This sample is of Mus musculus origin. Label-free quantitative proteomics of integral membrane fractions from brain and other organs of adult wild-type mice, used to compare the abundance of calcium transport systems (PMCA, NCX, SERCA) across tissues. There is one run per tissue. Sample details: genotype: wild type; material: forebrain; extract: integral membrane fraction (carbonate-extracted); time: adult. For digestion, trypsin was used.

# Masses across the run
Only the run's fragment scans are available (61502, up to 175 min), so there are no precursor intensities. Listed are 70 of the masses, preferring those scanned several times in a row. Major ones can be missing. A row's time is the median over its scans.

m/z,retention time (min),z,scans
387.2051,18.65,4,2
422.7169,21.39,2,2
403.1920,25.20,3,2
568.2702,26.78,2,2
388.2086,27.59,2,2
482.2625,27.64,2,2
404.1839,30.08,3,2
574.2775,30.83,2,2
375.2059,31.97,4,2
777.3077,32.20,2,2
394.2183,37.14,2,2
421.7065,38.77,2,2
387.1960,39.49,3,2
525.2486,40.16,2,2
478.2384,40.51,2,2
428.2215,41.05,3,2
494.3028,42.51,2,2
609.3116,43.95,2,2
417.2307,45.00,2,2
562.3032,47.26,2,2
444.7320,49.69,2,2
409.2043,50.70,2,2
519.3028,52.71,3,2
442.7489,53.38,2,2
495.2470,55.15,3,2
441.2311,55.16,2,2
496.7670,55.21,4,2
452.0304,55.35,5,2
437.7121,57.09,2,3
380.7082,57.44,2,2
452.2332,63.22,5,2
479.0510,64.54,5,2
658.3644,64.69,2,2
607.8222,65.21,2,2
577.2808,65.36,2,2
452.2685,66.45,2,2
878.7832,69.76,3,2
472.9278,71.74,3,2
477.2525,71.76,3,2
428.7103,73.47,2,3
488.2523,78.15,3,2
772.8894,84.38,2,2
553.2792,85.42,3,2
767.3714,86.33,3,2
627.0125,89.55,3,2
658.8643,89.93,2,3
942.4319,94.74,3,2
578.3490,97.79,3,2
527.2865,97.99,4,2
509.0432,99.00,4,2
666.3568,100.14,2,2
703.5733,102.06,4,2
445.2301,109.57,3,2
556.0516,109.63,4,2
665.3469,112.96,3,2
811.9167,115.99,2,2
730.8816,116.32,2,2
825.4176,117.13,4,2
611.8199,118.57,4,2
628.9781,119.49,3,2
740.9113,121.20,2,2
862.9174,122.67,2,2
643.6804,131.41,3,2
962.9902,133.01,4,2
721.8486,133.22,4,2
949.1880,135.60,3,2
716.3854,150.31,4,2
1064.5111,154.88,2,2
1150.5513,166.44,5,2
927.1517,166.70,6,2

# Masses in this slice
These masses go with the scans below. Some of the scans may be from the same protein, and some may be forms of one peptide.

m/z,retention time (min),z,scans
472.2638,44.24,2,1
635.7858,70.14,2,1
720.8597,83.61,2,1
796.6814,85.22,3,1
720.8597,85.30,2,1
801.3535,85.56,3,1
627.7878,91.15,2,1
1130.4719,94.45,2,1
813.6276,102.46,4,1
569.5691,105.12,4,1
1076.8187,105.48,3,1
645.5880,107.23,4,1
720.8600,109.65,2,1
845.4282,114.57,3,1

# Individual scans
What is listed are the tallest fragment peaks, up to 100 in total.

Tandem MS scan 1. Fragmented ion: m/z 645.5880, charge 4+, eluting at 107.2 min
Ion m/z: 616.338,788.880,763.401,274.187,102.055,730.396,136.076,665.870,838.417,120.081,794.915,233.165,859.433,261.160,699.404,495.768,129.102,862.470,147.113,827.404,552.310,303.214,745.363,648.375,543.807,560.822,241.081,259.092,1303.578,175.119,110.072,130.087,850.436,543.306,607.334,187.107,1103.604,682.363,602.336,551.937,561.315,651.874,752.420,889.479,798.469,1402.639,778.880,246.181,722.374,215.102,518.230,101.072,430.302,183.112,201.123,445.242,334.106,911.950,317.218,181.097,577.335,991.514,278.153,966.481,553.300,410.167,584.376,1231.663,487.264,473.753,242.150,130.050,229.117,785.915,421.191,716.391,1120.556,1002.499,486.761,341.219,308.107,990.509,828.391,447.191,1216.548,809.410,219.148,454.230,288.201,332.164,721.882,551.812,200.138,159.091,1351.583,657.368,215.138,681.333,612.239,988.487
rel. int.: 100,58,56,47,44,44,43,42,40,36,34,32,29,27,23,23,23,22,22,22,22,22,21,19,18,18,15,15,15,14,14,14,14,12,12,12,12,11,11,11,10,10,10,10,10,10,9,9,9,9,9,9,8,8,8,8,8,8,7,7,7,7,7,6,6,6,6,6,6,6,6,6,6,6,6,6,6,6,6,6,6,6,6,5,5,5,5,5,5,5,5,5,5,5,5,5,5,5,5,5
Suggested sequence: RPIAQWHTLQVEEEVDAM(ox)LAVK
How sure: secure
Peak identities: 147.11 (y1), 246.18 (y2), 317.22 (y3), 430.30 (y4), 577.34 (y5), 648.38 (y6), 763.40 (y7), 862.47 (y8), 991.51 (y9), 1120.56 (y10), 752.42 (b6), 889.48 (b7), 445.24 (b7 2+), 495.77 (b8 2+), 1103.60 (b9), 552.31 (b9 2+), 1231.66 (b10), 616.34 (b10 2+), 665.87 (b11 2+), 730.40 (b12 2+), 487.26 (b12 3+), 794.92 (b13 2+), 859.43 (b14 2+), 966.48 (b16 2+), 129.10 (y1-H2O), 130.09 (y1-NH3), 584.38 (y6-CH4SO), 699.40 (y7-CH4SO), 798.47 (y8-CH4SO), 175.12 (b3-H2O 2+), 486.76 (b8-H2O 2+), 543.31 (b9-H2O 2+), 607.33 (b10-H2O 2+), 721.88 (b12-NH3 2+), 785.92 (b13-H2O 2+), 850.44 (b14-H2O 2+), 187.11 (internal-VD-CO), 201.12 (internal-VE-CO), 215.10 (internal-VD), 215.14 (internal-TL), 229.12 (internal-VE), 241.08 (internal-EE-H2O), 242.15 (internal-LQ), 259.09 (internal-EE), 332.16 (internal-AM(ox)L), 334.11 (internal-DAM(ox)), 341.22 (internal-LQV), 447.19 (internal-DAM(ox)L), 101.07 (imm. Q), 102.06 (imm. E), 110.07 (imm. H), 159.09 (imm. W)

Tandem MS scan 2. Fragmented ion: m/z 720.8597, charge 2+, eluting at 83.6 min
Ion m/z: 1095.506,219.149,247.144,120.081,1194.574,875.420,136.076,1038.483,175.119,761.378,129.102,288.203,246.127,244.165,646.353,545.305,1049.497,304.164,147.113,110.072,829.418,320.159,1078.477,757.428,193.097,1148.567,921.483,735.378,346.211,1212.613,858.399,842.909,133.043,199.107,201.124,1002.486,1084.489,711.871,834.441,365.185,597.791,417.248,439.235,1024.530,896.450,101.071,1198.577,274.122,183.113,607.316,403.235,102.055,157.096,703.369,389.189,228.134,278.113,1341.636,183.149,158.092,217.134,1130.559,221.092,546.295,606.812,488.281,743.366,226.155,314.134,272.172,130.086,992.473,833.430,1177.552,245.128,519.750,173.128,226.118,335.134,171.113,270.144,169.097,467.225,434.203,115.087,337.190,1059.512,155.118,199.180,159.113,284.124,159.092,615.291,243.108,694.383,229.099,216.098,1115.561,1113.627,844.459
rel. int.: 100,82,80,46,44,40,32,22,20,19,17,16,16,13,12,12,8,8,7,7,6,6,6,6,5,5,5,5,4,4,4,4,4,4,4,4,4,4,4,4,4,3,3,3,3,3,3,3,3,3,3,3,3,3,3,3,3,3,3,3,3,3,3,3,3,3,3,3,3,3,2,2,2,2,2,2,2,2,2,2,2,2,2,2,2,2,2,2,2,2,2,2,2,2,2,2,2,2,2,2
Suggested sequence: VFVGYNS(fo)TGAELR
How sure: probable
Peak identities: 175.12 (y1), 288.20 (y2), 417.25 (y3), 488.28 (y4), 545.31 (y5), 646.35 (y6), 761.38 (y7), 875.42 (y8), 1038.48 (y9), 519.75 (y9 2+), 1095.51 (y10), 1194.57 (y11), 597.79 (y11 2+), 1341.64 (y12), 247.14 (b2), 346.21 (b3), 403.24 (b4), 158.09 (y1-NH3), 743.37 (y7-H2O), 858.40 (y8-NH3), 1078.48 (y10-NH3), 1177.55 (y11-NH3), 219.15 (a2), 129.10 (internal-VG-CO), 157.10 (internal-VG), 193.10 (internal-GY-CO), 221.09 (internal-GY), 278.11 (internal-YN), 304.16 (internal-FVG), 320.16 (internal-VGY), 335.13 (internal-GYN), 434.20 (internal-VGYN), 467.23 (internal-FVGY), 102.06 (imm. E), 120.08 (imm. F), 136.08 (imm. Y)

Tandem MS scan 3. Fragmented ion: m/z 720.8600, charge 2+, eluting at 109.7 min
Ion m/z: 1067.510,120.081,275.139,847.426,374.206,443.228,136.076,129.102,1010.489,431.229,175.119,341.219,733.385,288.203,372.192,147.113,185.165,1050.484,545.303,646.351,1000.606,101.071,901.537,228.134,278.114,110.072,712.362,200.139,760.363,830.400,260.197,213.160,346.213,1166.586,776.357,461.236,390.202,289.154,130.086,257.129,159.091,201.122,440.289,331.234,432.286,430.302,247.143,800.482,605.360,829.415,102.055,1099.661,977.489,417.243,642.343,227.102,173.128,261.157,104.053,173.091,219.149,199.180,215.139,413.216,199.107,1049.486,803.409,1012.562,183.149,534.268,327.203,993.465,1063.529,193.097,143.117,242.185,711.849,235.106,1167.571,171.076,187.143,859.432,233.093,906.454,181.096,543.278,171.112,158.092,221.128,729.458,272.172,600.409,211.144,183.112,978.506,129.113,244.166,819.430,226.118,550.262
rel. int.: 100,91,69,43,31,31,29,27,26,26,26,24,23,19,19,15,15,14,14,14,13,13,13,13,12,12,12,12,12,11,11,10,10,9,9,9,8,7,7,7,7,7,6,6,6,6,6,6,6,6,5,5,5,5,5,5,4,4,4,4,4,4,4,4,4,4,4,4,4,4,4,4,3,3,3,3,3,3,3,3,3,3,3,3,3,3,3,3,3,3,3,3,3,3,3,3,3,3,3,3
The same precursor as scan 2, but 26 min later. A modification may sit on another residue here, which would move the fragments between the two sites. Recurring here: that scan's y1, y2, y3, y5 and y6.
Suggested sequence: (fo)-VFVGYNSTGAELR
How sure: probable
Peak identities: 175.12 (y1), 288.20 (y2), 417.24 (y3), 545.30 (y5), 646.35 (y6), 733.39 (y7), 847.43 (y8), 1010.49 (y9), 1067.51 (y10), 1166.59 (y11), 275.14 (b2), 374.21 (b3), 431.23 (b4), 158.09 (y1-NH3), 829.42 (y8-H2O), 830.40 (y8-NH3), 993.47 (y9-NH3), 1050.48 (y10-NH3), 257.13 (b2-H2O), 413.22 (b4-H2O), 247.14 (a2), 346.21 (a3), 711.85 (p-H2O 2+), 278.11 (internal-YN), 102.06 (imm. E), 120.08 (imm. F), 129.11 (imm. R), 136.08 (imm. Y)

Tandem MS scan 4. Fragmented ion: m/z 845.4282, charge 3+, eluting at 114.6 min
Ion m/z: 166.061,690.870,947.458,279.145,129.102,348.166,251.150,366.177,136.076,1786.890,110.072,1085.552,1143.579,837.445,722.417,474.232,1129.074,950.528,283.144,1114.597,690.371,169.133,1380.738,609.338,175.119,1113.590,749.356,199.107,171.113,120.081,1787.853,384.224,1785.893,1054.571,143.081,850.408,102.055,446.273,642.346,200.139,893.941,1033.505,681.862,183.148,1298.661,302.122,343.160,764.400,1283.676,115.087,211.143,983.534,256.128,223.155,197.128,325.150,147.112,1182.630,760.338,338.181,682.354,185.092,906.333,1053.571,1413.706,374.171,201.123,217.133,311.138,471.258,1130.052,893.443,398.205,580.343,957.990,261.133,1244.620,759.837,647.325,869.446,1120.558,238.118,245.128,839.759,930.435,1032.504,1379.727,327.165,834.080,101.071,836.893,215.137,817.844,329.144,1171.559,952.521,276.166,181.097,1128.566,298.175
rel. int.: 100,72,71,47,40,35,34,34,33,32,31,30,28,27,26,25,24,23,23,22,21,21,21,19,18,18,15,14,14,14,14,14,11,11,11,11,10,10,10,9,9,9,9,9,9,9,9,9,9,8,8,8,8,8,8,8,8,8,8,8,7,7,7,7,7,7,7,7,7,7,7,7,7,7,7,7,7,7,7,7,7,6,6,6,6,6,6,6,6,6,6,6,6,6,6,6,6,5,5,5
Suggested sequence: (fo)-HISPSAKPFENGQYLDIYGITR
How sure: probable
Peak identities: 175.12 (y1), 276.17 (y2), 446.27 (y4), 609.34 (y5), 722.42 (y6), 837.45 (y7), 950.53 (y8), 1113.59 (y9), 1298.66 (y11), 1785.89 (y15), 893.44 (y15 2+), 1128.57 (y20 2+), 166.06 (b1), 279.15 (b2), 366.18 (b3), 1130.05 (b20 2+), 261.13 (b2-H2O), 348.17 (b3-H2O), 251.15 (a2), 338.18 (a3), 839.76 (p-NH3 3+), 238.12 (internal-PSA-H2O), 256.13 (internal-PSA), 298.18 (internal-ISP), 343.16 (internal-SPSA), 374.17 (internal-PFE), 384.22 (internal-PSAK), 101.07 (imm. Q), 102.06 (imm. E), 110.07 (imm. H), 120.08 (imm. F), 136.08 (imm. Y), 893.94 (y15 2+ isotope), 1114.60 (y9 isotope)

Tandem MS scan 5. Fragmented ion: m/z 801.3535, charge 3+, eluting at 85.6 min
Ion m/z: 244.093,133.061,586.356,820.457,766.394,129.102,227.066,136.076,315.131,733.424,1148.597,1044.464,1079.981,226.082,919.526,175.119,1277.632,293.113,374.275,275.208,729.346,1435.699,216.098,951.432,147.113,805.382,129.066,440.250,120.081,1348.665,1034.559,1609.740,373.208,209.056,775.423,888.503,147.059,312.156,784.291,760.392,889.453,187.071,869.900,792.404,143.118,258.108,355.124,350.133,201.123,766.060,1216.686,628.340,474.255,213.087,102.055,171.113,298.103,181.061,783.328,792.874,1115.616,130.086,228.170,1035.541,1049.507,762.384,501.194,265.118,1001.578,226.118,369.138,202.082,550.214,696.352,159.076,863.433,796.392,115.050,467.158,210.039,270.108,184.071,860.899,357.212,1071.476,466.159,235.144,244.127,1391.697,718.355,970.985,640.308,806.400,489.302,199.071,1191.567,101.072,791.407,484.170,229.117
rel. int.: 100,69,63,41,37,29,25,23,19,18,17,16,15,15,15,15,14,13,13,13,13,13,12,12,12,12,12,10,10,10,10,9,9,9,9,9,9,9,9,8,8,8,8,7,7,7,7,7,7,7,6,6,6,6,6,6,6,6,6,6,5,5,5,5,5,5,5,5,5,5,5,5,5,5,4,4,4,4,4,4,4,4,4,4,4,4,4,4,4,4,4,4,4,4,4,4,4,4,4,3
Suggested sequence: DQAGEYEC(pam)SAENDVSFPDVKK
How sure: probable
Peak identities: 147.11 (y1), 275.21 (y2), 374.28 (y3), 489.30 (y4), 586.36 (y5), 733.42 (y6), 820.46 (y7), 919.53 (y8), 1034.56 (y9), 1148.60 (y10), 1277.63 (y11), 1348.67 (y12), 1435.70 (y13), 718.36 (y13 2+), 1609.74 (y14), 805.38 (y14 2+), 869.90 (y15 2+), 951.43 (y16 2+), 1044.46 (y18 2+), 1079.98 (y19 2+), 244.09 (b2), 315.13 (b3), 501.19 (b5), 129.10 (y1-H2O), 130.09 (y1-NH3), 860.90 (y15-H2O 2+), 1071.48 (y19-NH3 2+), 226.08 (b2-H2O), 227.07 (b2-NH3), 298.10 (b3-NH3), 355.12 (b4-NH3), 484.17 (b5-NH3), 216.10 (a2), 129.07 (internal-AG), 159.08 (internal-SA), 187.07 (internal-GE), 213.09 (internal-PD), 228.17 (internal-VK), 258.11 (internal-AGE), 265.12 (internal-EY-CO), 293.11 (internal-EY), 312.16 (internal-PDV), 350.13 (internal-GEY), 440.25 (internal-PDVK), 467.16 (internal-YEC(pam)), 101.07 (imm. Q), 102.06 (imm. E), 120.08 (imm. F), 136.08 (imm. Y)

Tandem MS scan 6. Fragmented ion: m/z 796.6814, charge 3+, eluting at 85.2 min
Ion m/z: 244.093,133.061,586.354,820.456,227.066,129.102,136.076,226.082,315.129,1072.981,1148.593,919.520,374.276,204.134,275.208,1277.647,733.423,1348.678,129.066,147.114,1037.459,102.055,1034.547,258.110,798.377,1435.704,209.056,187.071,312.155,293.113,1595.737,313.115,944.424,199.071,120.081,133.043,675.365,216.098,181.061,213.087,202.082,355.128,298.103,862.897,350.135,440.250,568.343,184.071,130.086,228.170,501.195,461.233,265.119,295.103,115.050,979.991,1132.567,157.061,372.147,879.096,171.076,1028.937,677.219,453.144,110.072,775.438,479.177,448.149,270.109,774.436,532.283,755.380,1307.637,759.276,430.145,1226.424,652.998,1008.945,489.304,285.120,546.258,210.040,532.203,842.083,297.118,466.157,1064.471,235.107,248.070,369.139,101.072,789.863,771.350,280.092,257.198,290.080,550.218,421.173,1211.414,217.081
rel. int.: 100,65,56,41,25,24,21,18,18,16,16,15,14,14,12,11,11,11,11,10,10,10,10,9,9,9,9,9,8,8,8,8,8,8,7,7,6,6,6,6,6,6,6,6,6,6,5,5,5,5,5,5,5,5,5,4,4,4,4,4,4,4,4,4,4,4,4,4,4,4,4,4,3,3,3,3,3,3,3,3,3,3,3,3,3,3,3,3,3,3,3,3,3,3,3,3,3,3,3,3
Compared with scan 5, this peptide measures about 14.02 Da lighter. Shared peaks include scan 5's y6, y7, y8, y9, y10, y11, y12 and y13. Moved by the same mass, divided by the ion's charge: that scan's y14 to 1595.74, y14 2+ to 798.38, y15 2+ to 862.90, y16 2+ to 944.42, y18 2+ to 1037.46.
Suggested sequence: DQAGEYEC(cam)SAENDVSFPDVKK
How sure: secure
Peak identities: 147.11 (y1), 275.21 (y2), 374.28 (y3), 489.30 (y4), 586.35 (y5), 733.42 (y6), 820.46 (y7), 919.52 (y8), 1034.55 (y9), 1148.59 (y10), 1277.65 (y11), 1348.68 (y12), 1435.70 (y13), 1595.74 (y14), 798.38 (y14 2+), 862.90 (y15 2+), 944.42 (y16 2+), 1008.95 (y17 2+), 1037.46 (y18 2+), 1072.98 (y19 2+), 244.09 (b2), 315.13 (b3), 372.15 (b4), 501.20 (b5), 129.10 (y1-H2O), 130.09 (y1-NH3), 257.20 (y2-H2O), 568.34 (y5-H2O), 789.86 (y14-NH3 2+), 1028.94 (y18-NH3 2+), 1064.47 (y19-NH3 2+), 226.08 (b2-H2O), 227.07 (b2-NH3), 297.12 (b3-H2O), 298.10 (b3-NH3), 355.13 (b4-NH3), 216.10 (a2), 129.07 (internal-AG), 187.07 (internal-GE), 213.09 (internal-PD), 228.17 (internal-VK), 235.11 (internal-SF), 248.07 (internal-C(cam)S), 258.11 (internal-AGE), 265.12 (internal-EY-CO), 290.08 (internal-EC(cam)), 293.11 (internal-EY), 312.16 (internal-PDV), 350.14 (internal-GEY), 421.17 (internal-AGEY), 440.25 (internal-PDVK), 448.15 (internal-EC(cam)SA), 453.14 (internal-YEC(cam)), 479.18 (internal-GEYE), 101.07 (imm. Q), 102.06 (imm. E), 120.08 (imm. F), 133.04 (imm. C(cam)), 136.08 (imm. Y)

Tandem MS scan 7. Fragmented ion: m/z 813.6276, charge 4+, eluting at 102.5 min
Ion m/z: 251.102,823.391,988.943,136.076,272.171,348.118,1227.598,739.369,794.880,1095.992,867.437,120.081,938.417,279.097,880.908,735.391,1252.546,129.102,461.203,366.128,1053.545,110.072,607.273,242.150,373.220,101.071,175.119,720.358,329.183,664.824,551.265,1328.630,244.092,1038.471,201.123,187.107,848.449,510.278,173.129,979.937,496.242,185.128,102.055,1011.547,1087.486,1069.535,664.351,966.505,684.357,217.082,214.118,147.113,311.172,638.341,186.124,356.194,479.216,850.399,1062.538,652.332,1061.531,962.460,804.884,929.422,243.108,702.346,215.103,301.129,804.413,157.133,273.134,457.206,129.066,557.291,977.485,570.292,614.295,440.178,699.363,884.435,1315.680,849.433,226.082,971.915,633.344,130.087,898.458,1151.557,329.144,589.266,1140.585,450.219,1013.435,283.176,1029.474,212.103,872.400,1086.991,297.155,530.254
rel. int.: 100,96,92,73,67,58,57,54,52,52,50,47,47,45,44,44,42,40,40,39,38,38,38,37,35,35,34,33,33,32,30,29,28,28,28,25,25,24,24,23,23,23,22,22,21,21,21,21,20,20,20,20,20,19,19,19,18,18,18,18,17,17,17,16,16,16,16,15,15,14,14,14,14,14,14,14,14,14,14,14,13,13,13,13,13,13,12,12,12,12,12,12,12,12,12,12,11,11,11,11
Suggested sequence: DYSLQIQNVDVTDDGPYTC(pam)SVQTQHTPR
How sure: probable
Peak identities: 175.12 (y1), 272.17 (y2), 373.22 (y3), 510.28 (y4), 638.34 (y5), 867.44 (y7), 966.51 (y8), 1053.55 (y9), 1227.60 (y10), 614.30 (y10 2+), 1328.63 (y11), 664.82 (y11 2+), 794.88 (y13 2+), 530.25 (y13 3+), 823.39 (y14 2+), 880.91 (y15 2+), 938.42 (y16 2+), 988.94 (y17 2+), 1038.47 (y18 2+), 1095.99 (y19 2+), 279.10 (b2), 366.13 (b3), 479.22 (b4), 607.27 (b5), 720.36 (b6), 962.46 (b8), 1061.53 (b9), 356.19 (y3-NH3), 849.43 (y7-H2O), 872.40 (y15-NH3 2+), 929.42 (y16-H2O 2+), 979.94 (y17-H2O 2+), 1029.47 (y18-H2O 2+), 1086.99 (y19-H2O 2+), 1087.49 (y19-NH3 2+), 348.12 (b3-H2O), 461.20 (b4-H2O), 589.27 (b5-H2O), 702.35 (b6-H2O), 251.10 (a2), 173.13 (internal-SL-CO), 186.12 (internal-NV-CO), 187.11 (internal-SV), 201.12 (internal-SL), 214.12 (internal-NV), 215.10 (internal-VD), 217.08 (internal-TD), 242.15 (internal-LQ), 243.11 (internal-QN), 311.17 (internal-SLQ-H2O), 329.14 (internal-NVD), 329.18 (internal-SLQ), 457.21 (internal-QNVD), 101.07 (imm. Q), 110.07 (imm. H), 136.08 (imm. Y), 1062.54 (b9 isotope)

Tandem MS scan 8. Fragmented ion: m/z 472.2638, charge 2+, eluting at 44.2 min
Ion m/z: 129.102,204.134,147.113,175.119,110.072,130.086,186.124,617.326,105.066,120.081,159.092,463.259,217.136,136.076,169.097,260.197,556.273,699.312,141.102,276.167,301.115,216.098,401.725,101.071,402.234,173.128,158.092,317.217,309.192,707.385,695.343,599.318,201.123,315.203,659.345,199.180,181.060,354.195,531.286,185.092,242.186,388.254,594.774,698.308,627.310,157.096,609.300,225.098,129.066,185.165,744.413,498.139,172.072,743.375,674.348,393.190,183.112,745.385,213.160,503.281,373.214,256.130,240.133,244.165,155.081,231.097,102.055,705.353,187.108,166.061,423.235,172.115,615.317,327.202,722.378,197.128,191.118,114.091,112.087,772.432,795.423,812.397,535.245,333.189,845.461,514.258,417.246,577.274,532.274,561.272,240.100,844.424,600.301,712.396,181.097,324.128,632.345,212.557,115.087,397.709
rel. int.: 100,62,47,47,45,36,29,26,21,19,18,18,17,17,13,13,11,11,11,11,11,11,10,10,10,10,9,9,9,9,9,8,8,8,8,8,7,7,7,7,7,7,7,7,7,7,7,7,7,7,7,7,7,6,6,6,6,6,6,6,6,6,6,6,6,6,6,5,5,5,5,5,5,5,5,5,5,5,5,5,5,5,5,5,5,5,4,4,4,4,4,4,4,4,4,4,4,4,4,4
Suggested sequence: (fo)-IGKNDAIGK
How sure: probable
Peak identities: 147.11 (y1), 204.13 (y2), 317.22 (y3), 388.25 (y4), 503.28 (y5), 617.33 (y6), 373.21 (y7 2+), 401.73 (y8 2+), 327.20 (b3), 556.27 (b5), 627.31 (b6), 129.10 (y1-H2O), 130.09 (y1-NH3), 186.12 (y2-H2O), 187.11 (y2-NH3), 599.32 (y6-H2O), 600.30 (y6-NH3), 181.10 (b2-H2O), 309.19 (b3-H2O), 423.24 (b4-H2O), 609.30 (b6-H2O), 722.38 (b7-H2O), 114.09 (a1), 463.26 (p-H2O 2+), 301.12 (internal-NDA)

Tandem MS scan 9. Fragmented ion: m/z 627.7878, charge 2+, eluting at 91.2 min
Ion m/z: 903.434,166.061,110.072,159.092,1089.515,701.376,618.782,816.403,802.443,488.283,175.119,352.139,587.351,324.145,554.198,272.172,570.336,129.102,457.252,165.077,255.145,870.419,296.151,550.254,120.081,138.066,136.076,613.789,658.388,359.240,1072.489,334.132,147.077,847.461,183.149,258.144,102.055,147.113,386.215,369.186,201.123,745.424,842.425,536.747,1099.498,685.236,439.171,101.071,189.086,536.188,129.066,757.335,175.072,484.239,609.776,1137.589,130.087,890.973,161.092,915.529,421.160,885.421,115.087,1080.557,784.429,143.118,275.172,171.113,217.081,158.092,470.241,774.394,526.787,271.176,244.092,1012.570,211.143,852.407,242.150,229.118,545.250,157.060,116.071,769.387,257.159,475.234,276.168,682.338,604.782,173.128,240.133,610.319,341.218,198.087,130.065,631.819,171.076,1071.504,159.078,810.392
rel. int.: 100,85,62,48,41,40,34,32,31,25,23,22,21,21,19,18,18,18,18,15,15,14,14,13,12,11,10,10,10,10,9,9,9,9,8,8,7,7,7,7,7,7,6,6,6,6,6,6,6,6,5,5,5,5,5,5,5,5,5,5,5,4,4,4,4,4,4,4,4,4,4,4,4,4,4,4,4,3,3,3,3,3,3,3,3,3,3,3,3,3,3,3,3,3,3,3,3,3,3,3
Suggested sequence: (fo)-HWSDMLANPR
How sure: probable
Peak identities: 175.12 (y1), 272.17 (y2), 386.22 (y3), 457.25 (y4), 570.34 (y5), 701.38 (y6), 816.40 (y7), 903.43 (y8), 1089.52 (y9), 166.06 (b1), 352.14 (b2), 439.17 (b3), 554.20 (b4), 685.24 (b5), 158.09 (y1-NH3), 255.15 (y2-NH3), 369.19 (y3-NH3), 885.42 (y8-H2O), 1071.50 (y9-H2O), 1072.49 (y9-NH3), 536.75 (y9-NH3 2+), 334.13 (b2-H2O), 421.16 (b3-H2O), 536.19 (b4-H2O), 138.07 (a1), 324.15 (a2), 618.78 (p-H2O 2+), 110.07 (imm. H), 159.09 (imm. W)

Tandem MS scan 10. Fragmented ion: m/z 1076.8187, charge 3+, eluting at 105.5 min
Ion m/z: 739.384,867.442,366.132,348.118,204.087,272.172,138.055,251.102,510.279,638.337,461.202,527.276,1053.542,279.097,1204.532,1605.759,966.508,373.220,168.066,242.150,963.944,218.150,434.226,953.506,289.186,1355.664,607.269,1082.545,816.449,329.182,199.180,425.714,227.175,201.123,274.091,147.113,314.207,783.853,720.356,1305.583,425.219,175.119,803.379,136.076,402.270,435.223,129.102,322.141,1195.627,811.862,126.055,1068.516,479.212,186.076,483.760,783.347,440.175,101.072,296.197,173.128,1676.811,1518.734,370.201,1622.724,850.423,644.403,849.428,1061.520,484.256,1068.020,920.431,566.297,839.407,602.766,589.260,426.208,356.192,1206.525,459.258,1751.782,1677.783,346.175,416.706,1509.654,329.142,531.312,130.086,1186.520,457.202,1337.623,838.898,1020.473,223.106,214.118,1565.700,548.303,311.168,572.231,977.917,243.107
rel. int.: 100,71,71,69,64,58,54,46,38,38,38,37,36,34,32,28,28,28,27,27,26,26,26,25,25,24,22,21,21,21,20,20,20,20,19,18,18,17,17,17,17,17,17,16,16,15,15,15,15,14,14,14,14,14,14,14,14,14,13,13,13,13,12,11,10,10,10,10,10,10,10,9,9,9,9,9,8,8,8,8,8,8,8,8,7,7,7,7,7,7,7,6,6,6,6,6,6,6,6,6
Relative to scan 7, the neutral mass is about 23.05 Da lighter. Recurring here: that scan's y1, y2, y3, y4, y5, y7, y8 and y9. Shifted by that mass, divided by the ion's charge: scan 7's y10 to 1204.53, y10 2+ to 602.77, y11 to 1305.58, y13 2+ to 783.35, y14 2+ to 811.86.
Suggested sequence: DYSLQIQNVDVTDDGPYTC(triox)SVQTQHTPR
How sure: probable
Peak identities: 175.12 (y1), 272.17 (y2), 373.22 (y3), 510.28 (y4), 638.34 (y5), 739.38 (y6), 370.20 (y6 2+), 867.44 (y7), 434.23 (y7 2+), 966.51 (y8), 483.76 (y8 2+), 1053.54 (y9), 527.28 (y9 2+), 1204.53 (y10), 602.77 (y10 2+), 1305.58 (y11), 1565.70 (y13), 783.35 (y13 2+), 1622.72 (y14), 811.86 (y14 2+), 279.10 (b2), 366.13 (b3), 479.21 (b4), 607.27 (b5), 720.36 (b6), 1061.52 (b9), 356.19 (y3-NH3), 849.43 (y7-H2O), 850.42 (y7-NH3), 425.22 (y7-H2O 2+), 425.71 (y7-NH3 2+), 1186.52 (y10-H2O), 348.12 (b3-H2O), 461.20 (b4-H2O), 589.26 (b5-H2O), 251.10 (a2), 173.13 (internal-SL-CO), 201.12 (internal-SL), 214.12 (internal-NV), 242.15 (internal-LQ), 243.11 (internal-QN), 329.18 (internal-SLQ), 457.20 (internal-QNVD), 101.07 (imm. Q), 136.08 (imm. Y), 783.85 (y13 2+ isotope)

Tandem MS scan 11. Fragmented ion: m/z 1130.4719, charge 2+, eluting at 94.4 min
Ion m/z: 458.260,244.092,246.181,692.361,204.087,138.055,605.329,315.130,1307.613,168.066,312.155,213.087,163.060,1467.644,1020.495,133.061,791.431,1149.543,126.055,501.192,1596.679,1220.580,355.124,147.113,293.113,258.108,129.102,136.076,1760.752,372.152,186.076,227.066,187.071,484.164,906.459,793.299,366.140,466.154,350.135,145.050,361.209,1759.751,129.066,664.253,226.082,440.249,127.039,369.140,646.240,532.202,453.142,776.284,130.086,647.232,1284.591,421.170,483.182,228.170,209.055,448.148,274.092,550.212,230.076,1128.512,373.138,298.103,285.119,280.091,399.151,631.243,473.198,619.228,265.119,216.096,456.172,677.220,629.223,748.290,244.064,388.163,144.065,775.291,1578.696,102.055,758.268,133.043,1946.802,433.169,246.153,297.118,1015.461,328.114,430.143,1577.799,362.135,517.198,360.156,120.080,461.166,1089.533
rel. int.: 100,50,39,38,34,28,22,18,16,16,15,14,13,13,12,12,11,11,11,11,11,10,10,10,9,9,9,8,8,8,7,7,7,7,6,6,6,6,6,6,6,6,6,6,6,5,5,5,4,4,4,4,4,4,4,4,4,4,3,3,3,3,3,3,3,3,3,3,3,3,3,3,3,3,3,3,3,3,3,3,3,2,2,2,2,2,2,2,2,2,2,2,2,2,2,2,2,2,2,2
Compared with scan 6, this peptide measures about 128.09 Da lighter. Shared peaks include that scan's b2, b3, b4, b5 and y1. Shifted by that mass: scan 6's y3 to 246.18 (y2 here), y4 to 361.21 (y3 here), y5 to 458.26 (y4 here), y6 to 605.33 (y5 here), y7 to 692.36 (y6 here).
Suggested sequence: DQAGEYEC(cam)SAENDVSFPDVK
How sure: secure
Peak identities: 147.11 (y1), 246.18 (y2), 361.21 (y3), 458.26 (y4), 605.33 (y5), 692.36 (y6), 791.43 (y7), 906.46 (y8), 1020.50 (y9), 1149.54 (y10), 1220.58 (y11), 1307.61 (y12), 1467.64 (y13), 1596.68 (y14), 1759.75 (y15), 244.09 (b2), 315.13 (b3), 372.15 (b4), 501.19 (b5), 664.25 (b6), 793.30 (b7), 129.10 (y1-H2O), 130.09 (y1-NH3), 228.17 (y2-H2O), 440.25 (y4-H2O), 226.08 (b2-H2O), 227.07 (b2-NH3), 297.12 (b3-H2O), 298.10 (b3-NH3), 355.12 (b4-NH3), 483.18 (b5-H2O), 484.16 (b5-NH3), 647.23 (b6-NH3), 775.29 (b7-H2O), 216.10 (a2), 473.20 (a5), 129.07 (internal-AG), 187.07 (internal-GE), 213.09 (internal-PD), 230.08 (internal-ND), 258.11 (internal-AGE), 265.12 (internal-EY-CO), 293.11 (internal-EY), 312.16 (internal-PDV), 350.14 (internal-GEY), 360.16 (internal-FPD), 421.17 (internal-AGEY), 448.15 (internal-EC(cam)SA), 453.14 (internal-YEC(cam)), 102.06 (imm. E), 120.08 (imm. F), 133.04 (imm. C(cam)), 136.08 (imm. Y), 1760.75 (y15 isotope)

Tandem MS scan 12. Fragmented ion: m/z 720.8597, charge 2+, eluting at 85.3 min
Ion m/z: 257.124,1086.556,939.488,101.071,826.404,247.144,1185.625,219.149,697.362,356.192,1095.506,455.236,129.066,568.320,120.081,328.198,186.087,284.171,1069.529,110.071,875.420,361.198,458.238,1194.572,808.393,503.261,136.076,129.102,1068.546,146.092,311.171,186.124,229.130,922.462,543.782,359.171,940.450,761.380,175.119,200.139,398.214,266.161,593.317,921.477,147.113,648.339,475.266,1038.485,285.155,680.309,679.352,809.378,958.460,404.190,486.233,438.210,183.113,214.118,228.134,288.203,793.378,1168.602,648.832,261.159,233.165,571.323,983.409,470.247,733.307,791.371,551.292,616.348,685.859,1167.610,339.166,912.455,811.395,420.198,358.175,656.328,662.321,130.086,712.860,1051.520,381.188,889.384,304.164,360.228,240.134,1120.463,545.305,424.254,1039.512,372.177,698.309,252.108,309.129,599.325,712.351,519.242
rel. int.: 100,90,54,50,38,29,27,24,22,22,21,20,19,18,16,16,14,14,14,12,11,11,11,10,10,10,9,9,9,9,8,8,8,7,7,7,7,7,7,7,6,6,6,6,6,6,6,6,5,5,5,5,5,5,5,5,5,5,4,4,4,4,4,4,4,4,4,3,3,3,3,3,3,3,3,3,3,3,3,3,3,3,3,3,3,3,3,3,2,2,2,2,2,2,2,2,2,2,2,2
Suggested sequence: VFVGYNS(fo)TGAELR
How sure: uncertain
Not ruled out: VFVGYNST(fo)GAELR [outside chance]
Peak identities for the leading candidate: 175.12 (y1), 288.20 (y2), 545.31 (y5), 761.38 (y7), 875.42 (y8), 438.21 (y8 2+), 1038.49 (y9), 1095.51 (y10), 1194.57 (y11), 247.14 (b2), 328.20 (b3-H2O), 219.15 (a2), 712.35 (p-NH3 2+), 120.08 (imm. F), 136.08 (imm. Y)

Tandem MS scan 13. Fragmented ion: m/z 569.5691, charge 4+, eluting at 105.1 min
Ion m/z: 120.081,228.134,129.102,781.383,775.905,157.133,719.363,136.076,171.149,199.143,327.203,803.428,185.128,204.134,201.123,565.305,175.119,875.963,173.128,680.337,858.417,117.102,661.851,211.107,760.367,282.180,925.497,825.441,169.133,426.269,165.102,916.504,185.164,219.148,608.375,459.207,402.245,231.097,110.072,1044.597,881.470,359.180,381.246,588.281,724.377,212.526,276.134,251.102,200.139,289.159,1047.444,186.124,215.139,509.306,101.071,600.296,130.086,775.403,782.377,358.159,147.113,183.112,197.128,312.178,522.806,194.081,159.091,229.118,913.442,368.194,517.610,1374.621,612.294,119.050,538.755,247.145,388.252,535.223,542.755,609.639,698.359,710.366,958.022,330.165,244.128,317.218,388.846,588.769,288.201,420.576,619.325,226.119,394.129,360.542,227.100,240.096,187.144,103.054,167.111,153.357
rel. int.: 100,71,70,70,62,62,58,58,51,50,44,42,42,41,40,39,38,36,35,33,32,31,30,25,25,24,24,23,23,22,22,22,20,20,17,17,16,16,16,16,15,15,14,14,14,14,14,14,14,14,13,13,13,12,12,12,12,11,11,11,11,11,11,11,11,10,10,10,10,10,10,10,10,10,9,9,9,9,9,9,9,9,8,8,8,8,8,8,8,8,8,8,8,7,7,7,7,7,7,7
Against scan 8, the neutral mass is about 1331.73 Da heavier. Shared peaks include that scan's y1, y2, y3 and y4.
Suggested sequence: VQVVVTVLDYDKIGKN(deam)DAIGK
How sure: probable
Peak identities: 147.11 (y1), 204.13 (y2), 317.22 (y3), 388.25 (y4), 803.43 (y8), 916.50 (y9), 1044.60 (y10), 522.81 (y10 2+), 661.85 (y12 2+), 719.36 (y13 2+), 775.91 (y14 2+), 517.61 (y14 3+), 825.44 (y15 2+), 875.96 (y16 2+), 925.50 (y17 2+), 228.13 (b2), 327.20 (b3), 426.27 (b4), 129.10 (y1-H2O), 130.09 (y1-NH3), 186.12 (y2-H2O), 600.30 (y6-H2O), 211.11 (b2-NH3), 608.38 (b6-H2O), 200.14 (a2), 101.07 (imm. Q), 136.08 (imm. Y)

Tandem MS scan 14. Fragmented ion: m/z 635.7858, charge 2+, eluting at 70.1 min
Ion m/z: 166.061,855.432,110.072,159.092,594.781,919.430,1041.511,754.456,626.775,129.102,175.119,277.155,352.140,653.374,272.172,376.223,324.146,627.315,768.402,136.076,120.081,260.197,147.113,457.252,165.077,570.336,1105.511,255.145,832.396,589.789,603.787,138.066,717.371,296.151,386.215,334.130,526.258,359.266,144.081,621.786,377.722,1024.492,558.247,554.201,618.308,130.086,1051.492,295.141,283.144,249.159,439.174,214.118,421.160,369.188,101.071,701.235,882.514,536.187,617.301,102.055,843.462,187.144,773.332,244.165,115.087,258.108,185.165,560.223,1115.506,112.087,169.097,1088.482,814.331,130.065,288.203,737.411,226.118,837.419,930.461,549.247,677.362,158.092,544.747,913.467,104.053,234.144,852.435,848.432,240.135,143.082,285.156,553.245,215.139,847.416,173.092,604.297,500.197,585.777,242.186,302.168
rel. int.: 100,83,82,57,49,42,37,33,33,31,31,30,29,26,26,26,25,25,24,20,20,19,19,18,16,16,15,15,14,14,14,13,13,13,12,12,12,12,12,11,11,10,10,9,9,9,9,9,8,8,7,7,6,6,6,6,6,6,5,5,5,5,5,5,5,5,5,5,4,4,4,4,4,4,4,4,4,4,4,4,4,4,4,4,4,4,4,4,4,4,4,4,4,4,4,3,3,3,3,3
Against scan 9, this peptide measures about 16.00 Da heavier. The peaks in common include that scan's b2, b3, b4, y1, y2, y3, y4 and y5. Moved by the same mass: scan 9's b5 to 701.24, y6 to 717.37, y7 to 832.40, y8 to 919.43, y9 to 1105.51.
Suggested sequence: (fo)-HWSDM(ox)LANPR
How sure: probable
Peak identities: 175.12 (y1), 272.17 (y2), 386.22 (y3), 457.25 (y4), 570.34 (y5), 717.37 (y6), 832.40 (y7), 919.43 (y8), 1105.51 (y9), 166.06 (b1), 352.14 (b2), 439.17 (b3), 554.20 (b4), 701.24 (b5), 158.09 (y1-NH3), 255.15 (y2-NH3), 369.19 (y3-NH3), 653.37 (y6-CH4SO), 768.40 (y7-CH4SO), 855.43 (y8-CH4SO), 1041.51 (y9-CH4SO), 1088.48 (y9-NH3), 544.75 (y9-NH3 2+), 334.13 (b2-H2O), 421.16 (b3-H2O), 536.19 (b4-H2O), 138.07 (a1), 324.15 (a2), 603.79 (p-CH4SO 2+), 626.78 (p-H2O 2+), 104.05 (imm. M), 110.07 (imm. H), 112.09 (imm. R-NH3), 159.09 (imm. W)

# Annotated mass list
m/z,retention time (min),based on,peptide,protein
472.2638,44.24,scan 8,(fo)-IGKNDAIGK,Syt1
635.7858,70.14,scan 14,(fo)-HWSDM(ox)LANPR,Syt1 (or a close relative)
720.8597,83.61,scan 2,VFVGYNS(fo)TGAELR,Syt1
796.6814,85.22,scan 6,DQAGEYEC(cam)SAENDVSFPDVKK,Negr1
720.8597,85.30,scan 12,VFVGYNS(fo)TGAELR (only a guess),"Syt1, if the peptide is right"
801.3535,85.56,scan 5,DQAGEYEC(pam)SAENDVSFPDVKK,Negr1
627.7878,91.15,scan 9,(fo)-HWSDMLANPR,Syt1 (or a close relative)
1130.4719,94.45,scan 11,DQAGEYEC(cam)SAENDVSFPDVK,Negr1
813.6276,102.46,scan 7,DYSLQIQNVDVTDDGPYTC(pam)SVQTQHTPR,Negr1
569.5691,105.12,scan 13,VQVVVTVLDYDKIGKN(deam)DAIGK,Syt1
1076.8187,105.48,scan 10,DYSLQIQNVDVTDDGPYTC(triox)SVQTQHTPR,Negr1
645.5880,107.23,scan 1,RPIAQWHTLQVEEEVDAM(ox)LAVK,Syt1
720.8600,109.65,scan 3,(fo)-VFVGYNSTGAELR,Syt1
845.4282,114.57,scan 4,(fo)-HISPSAKPFENGQYLDIYGITR,Negr1

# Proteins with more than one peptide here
- Scans 1, 2, 3, 8, 9, 13 and 14: 5 peptides of Synaptotagmin-1 (Syt1, P46096). These scans cover residues 355-420 of its 421 residues. 1 of the peptides could also come from a close relative. Scan 12 may belong here too.
- Scans 4, 5, 6, 7, 10 and 11: 4 peptides of Neuronal growth regulator 1 (Negr1, Q80Z24). These scans cover residues 94-121 and 168-210 of its 348 residues.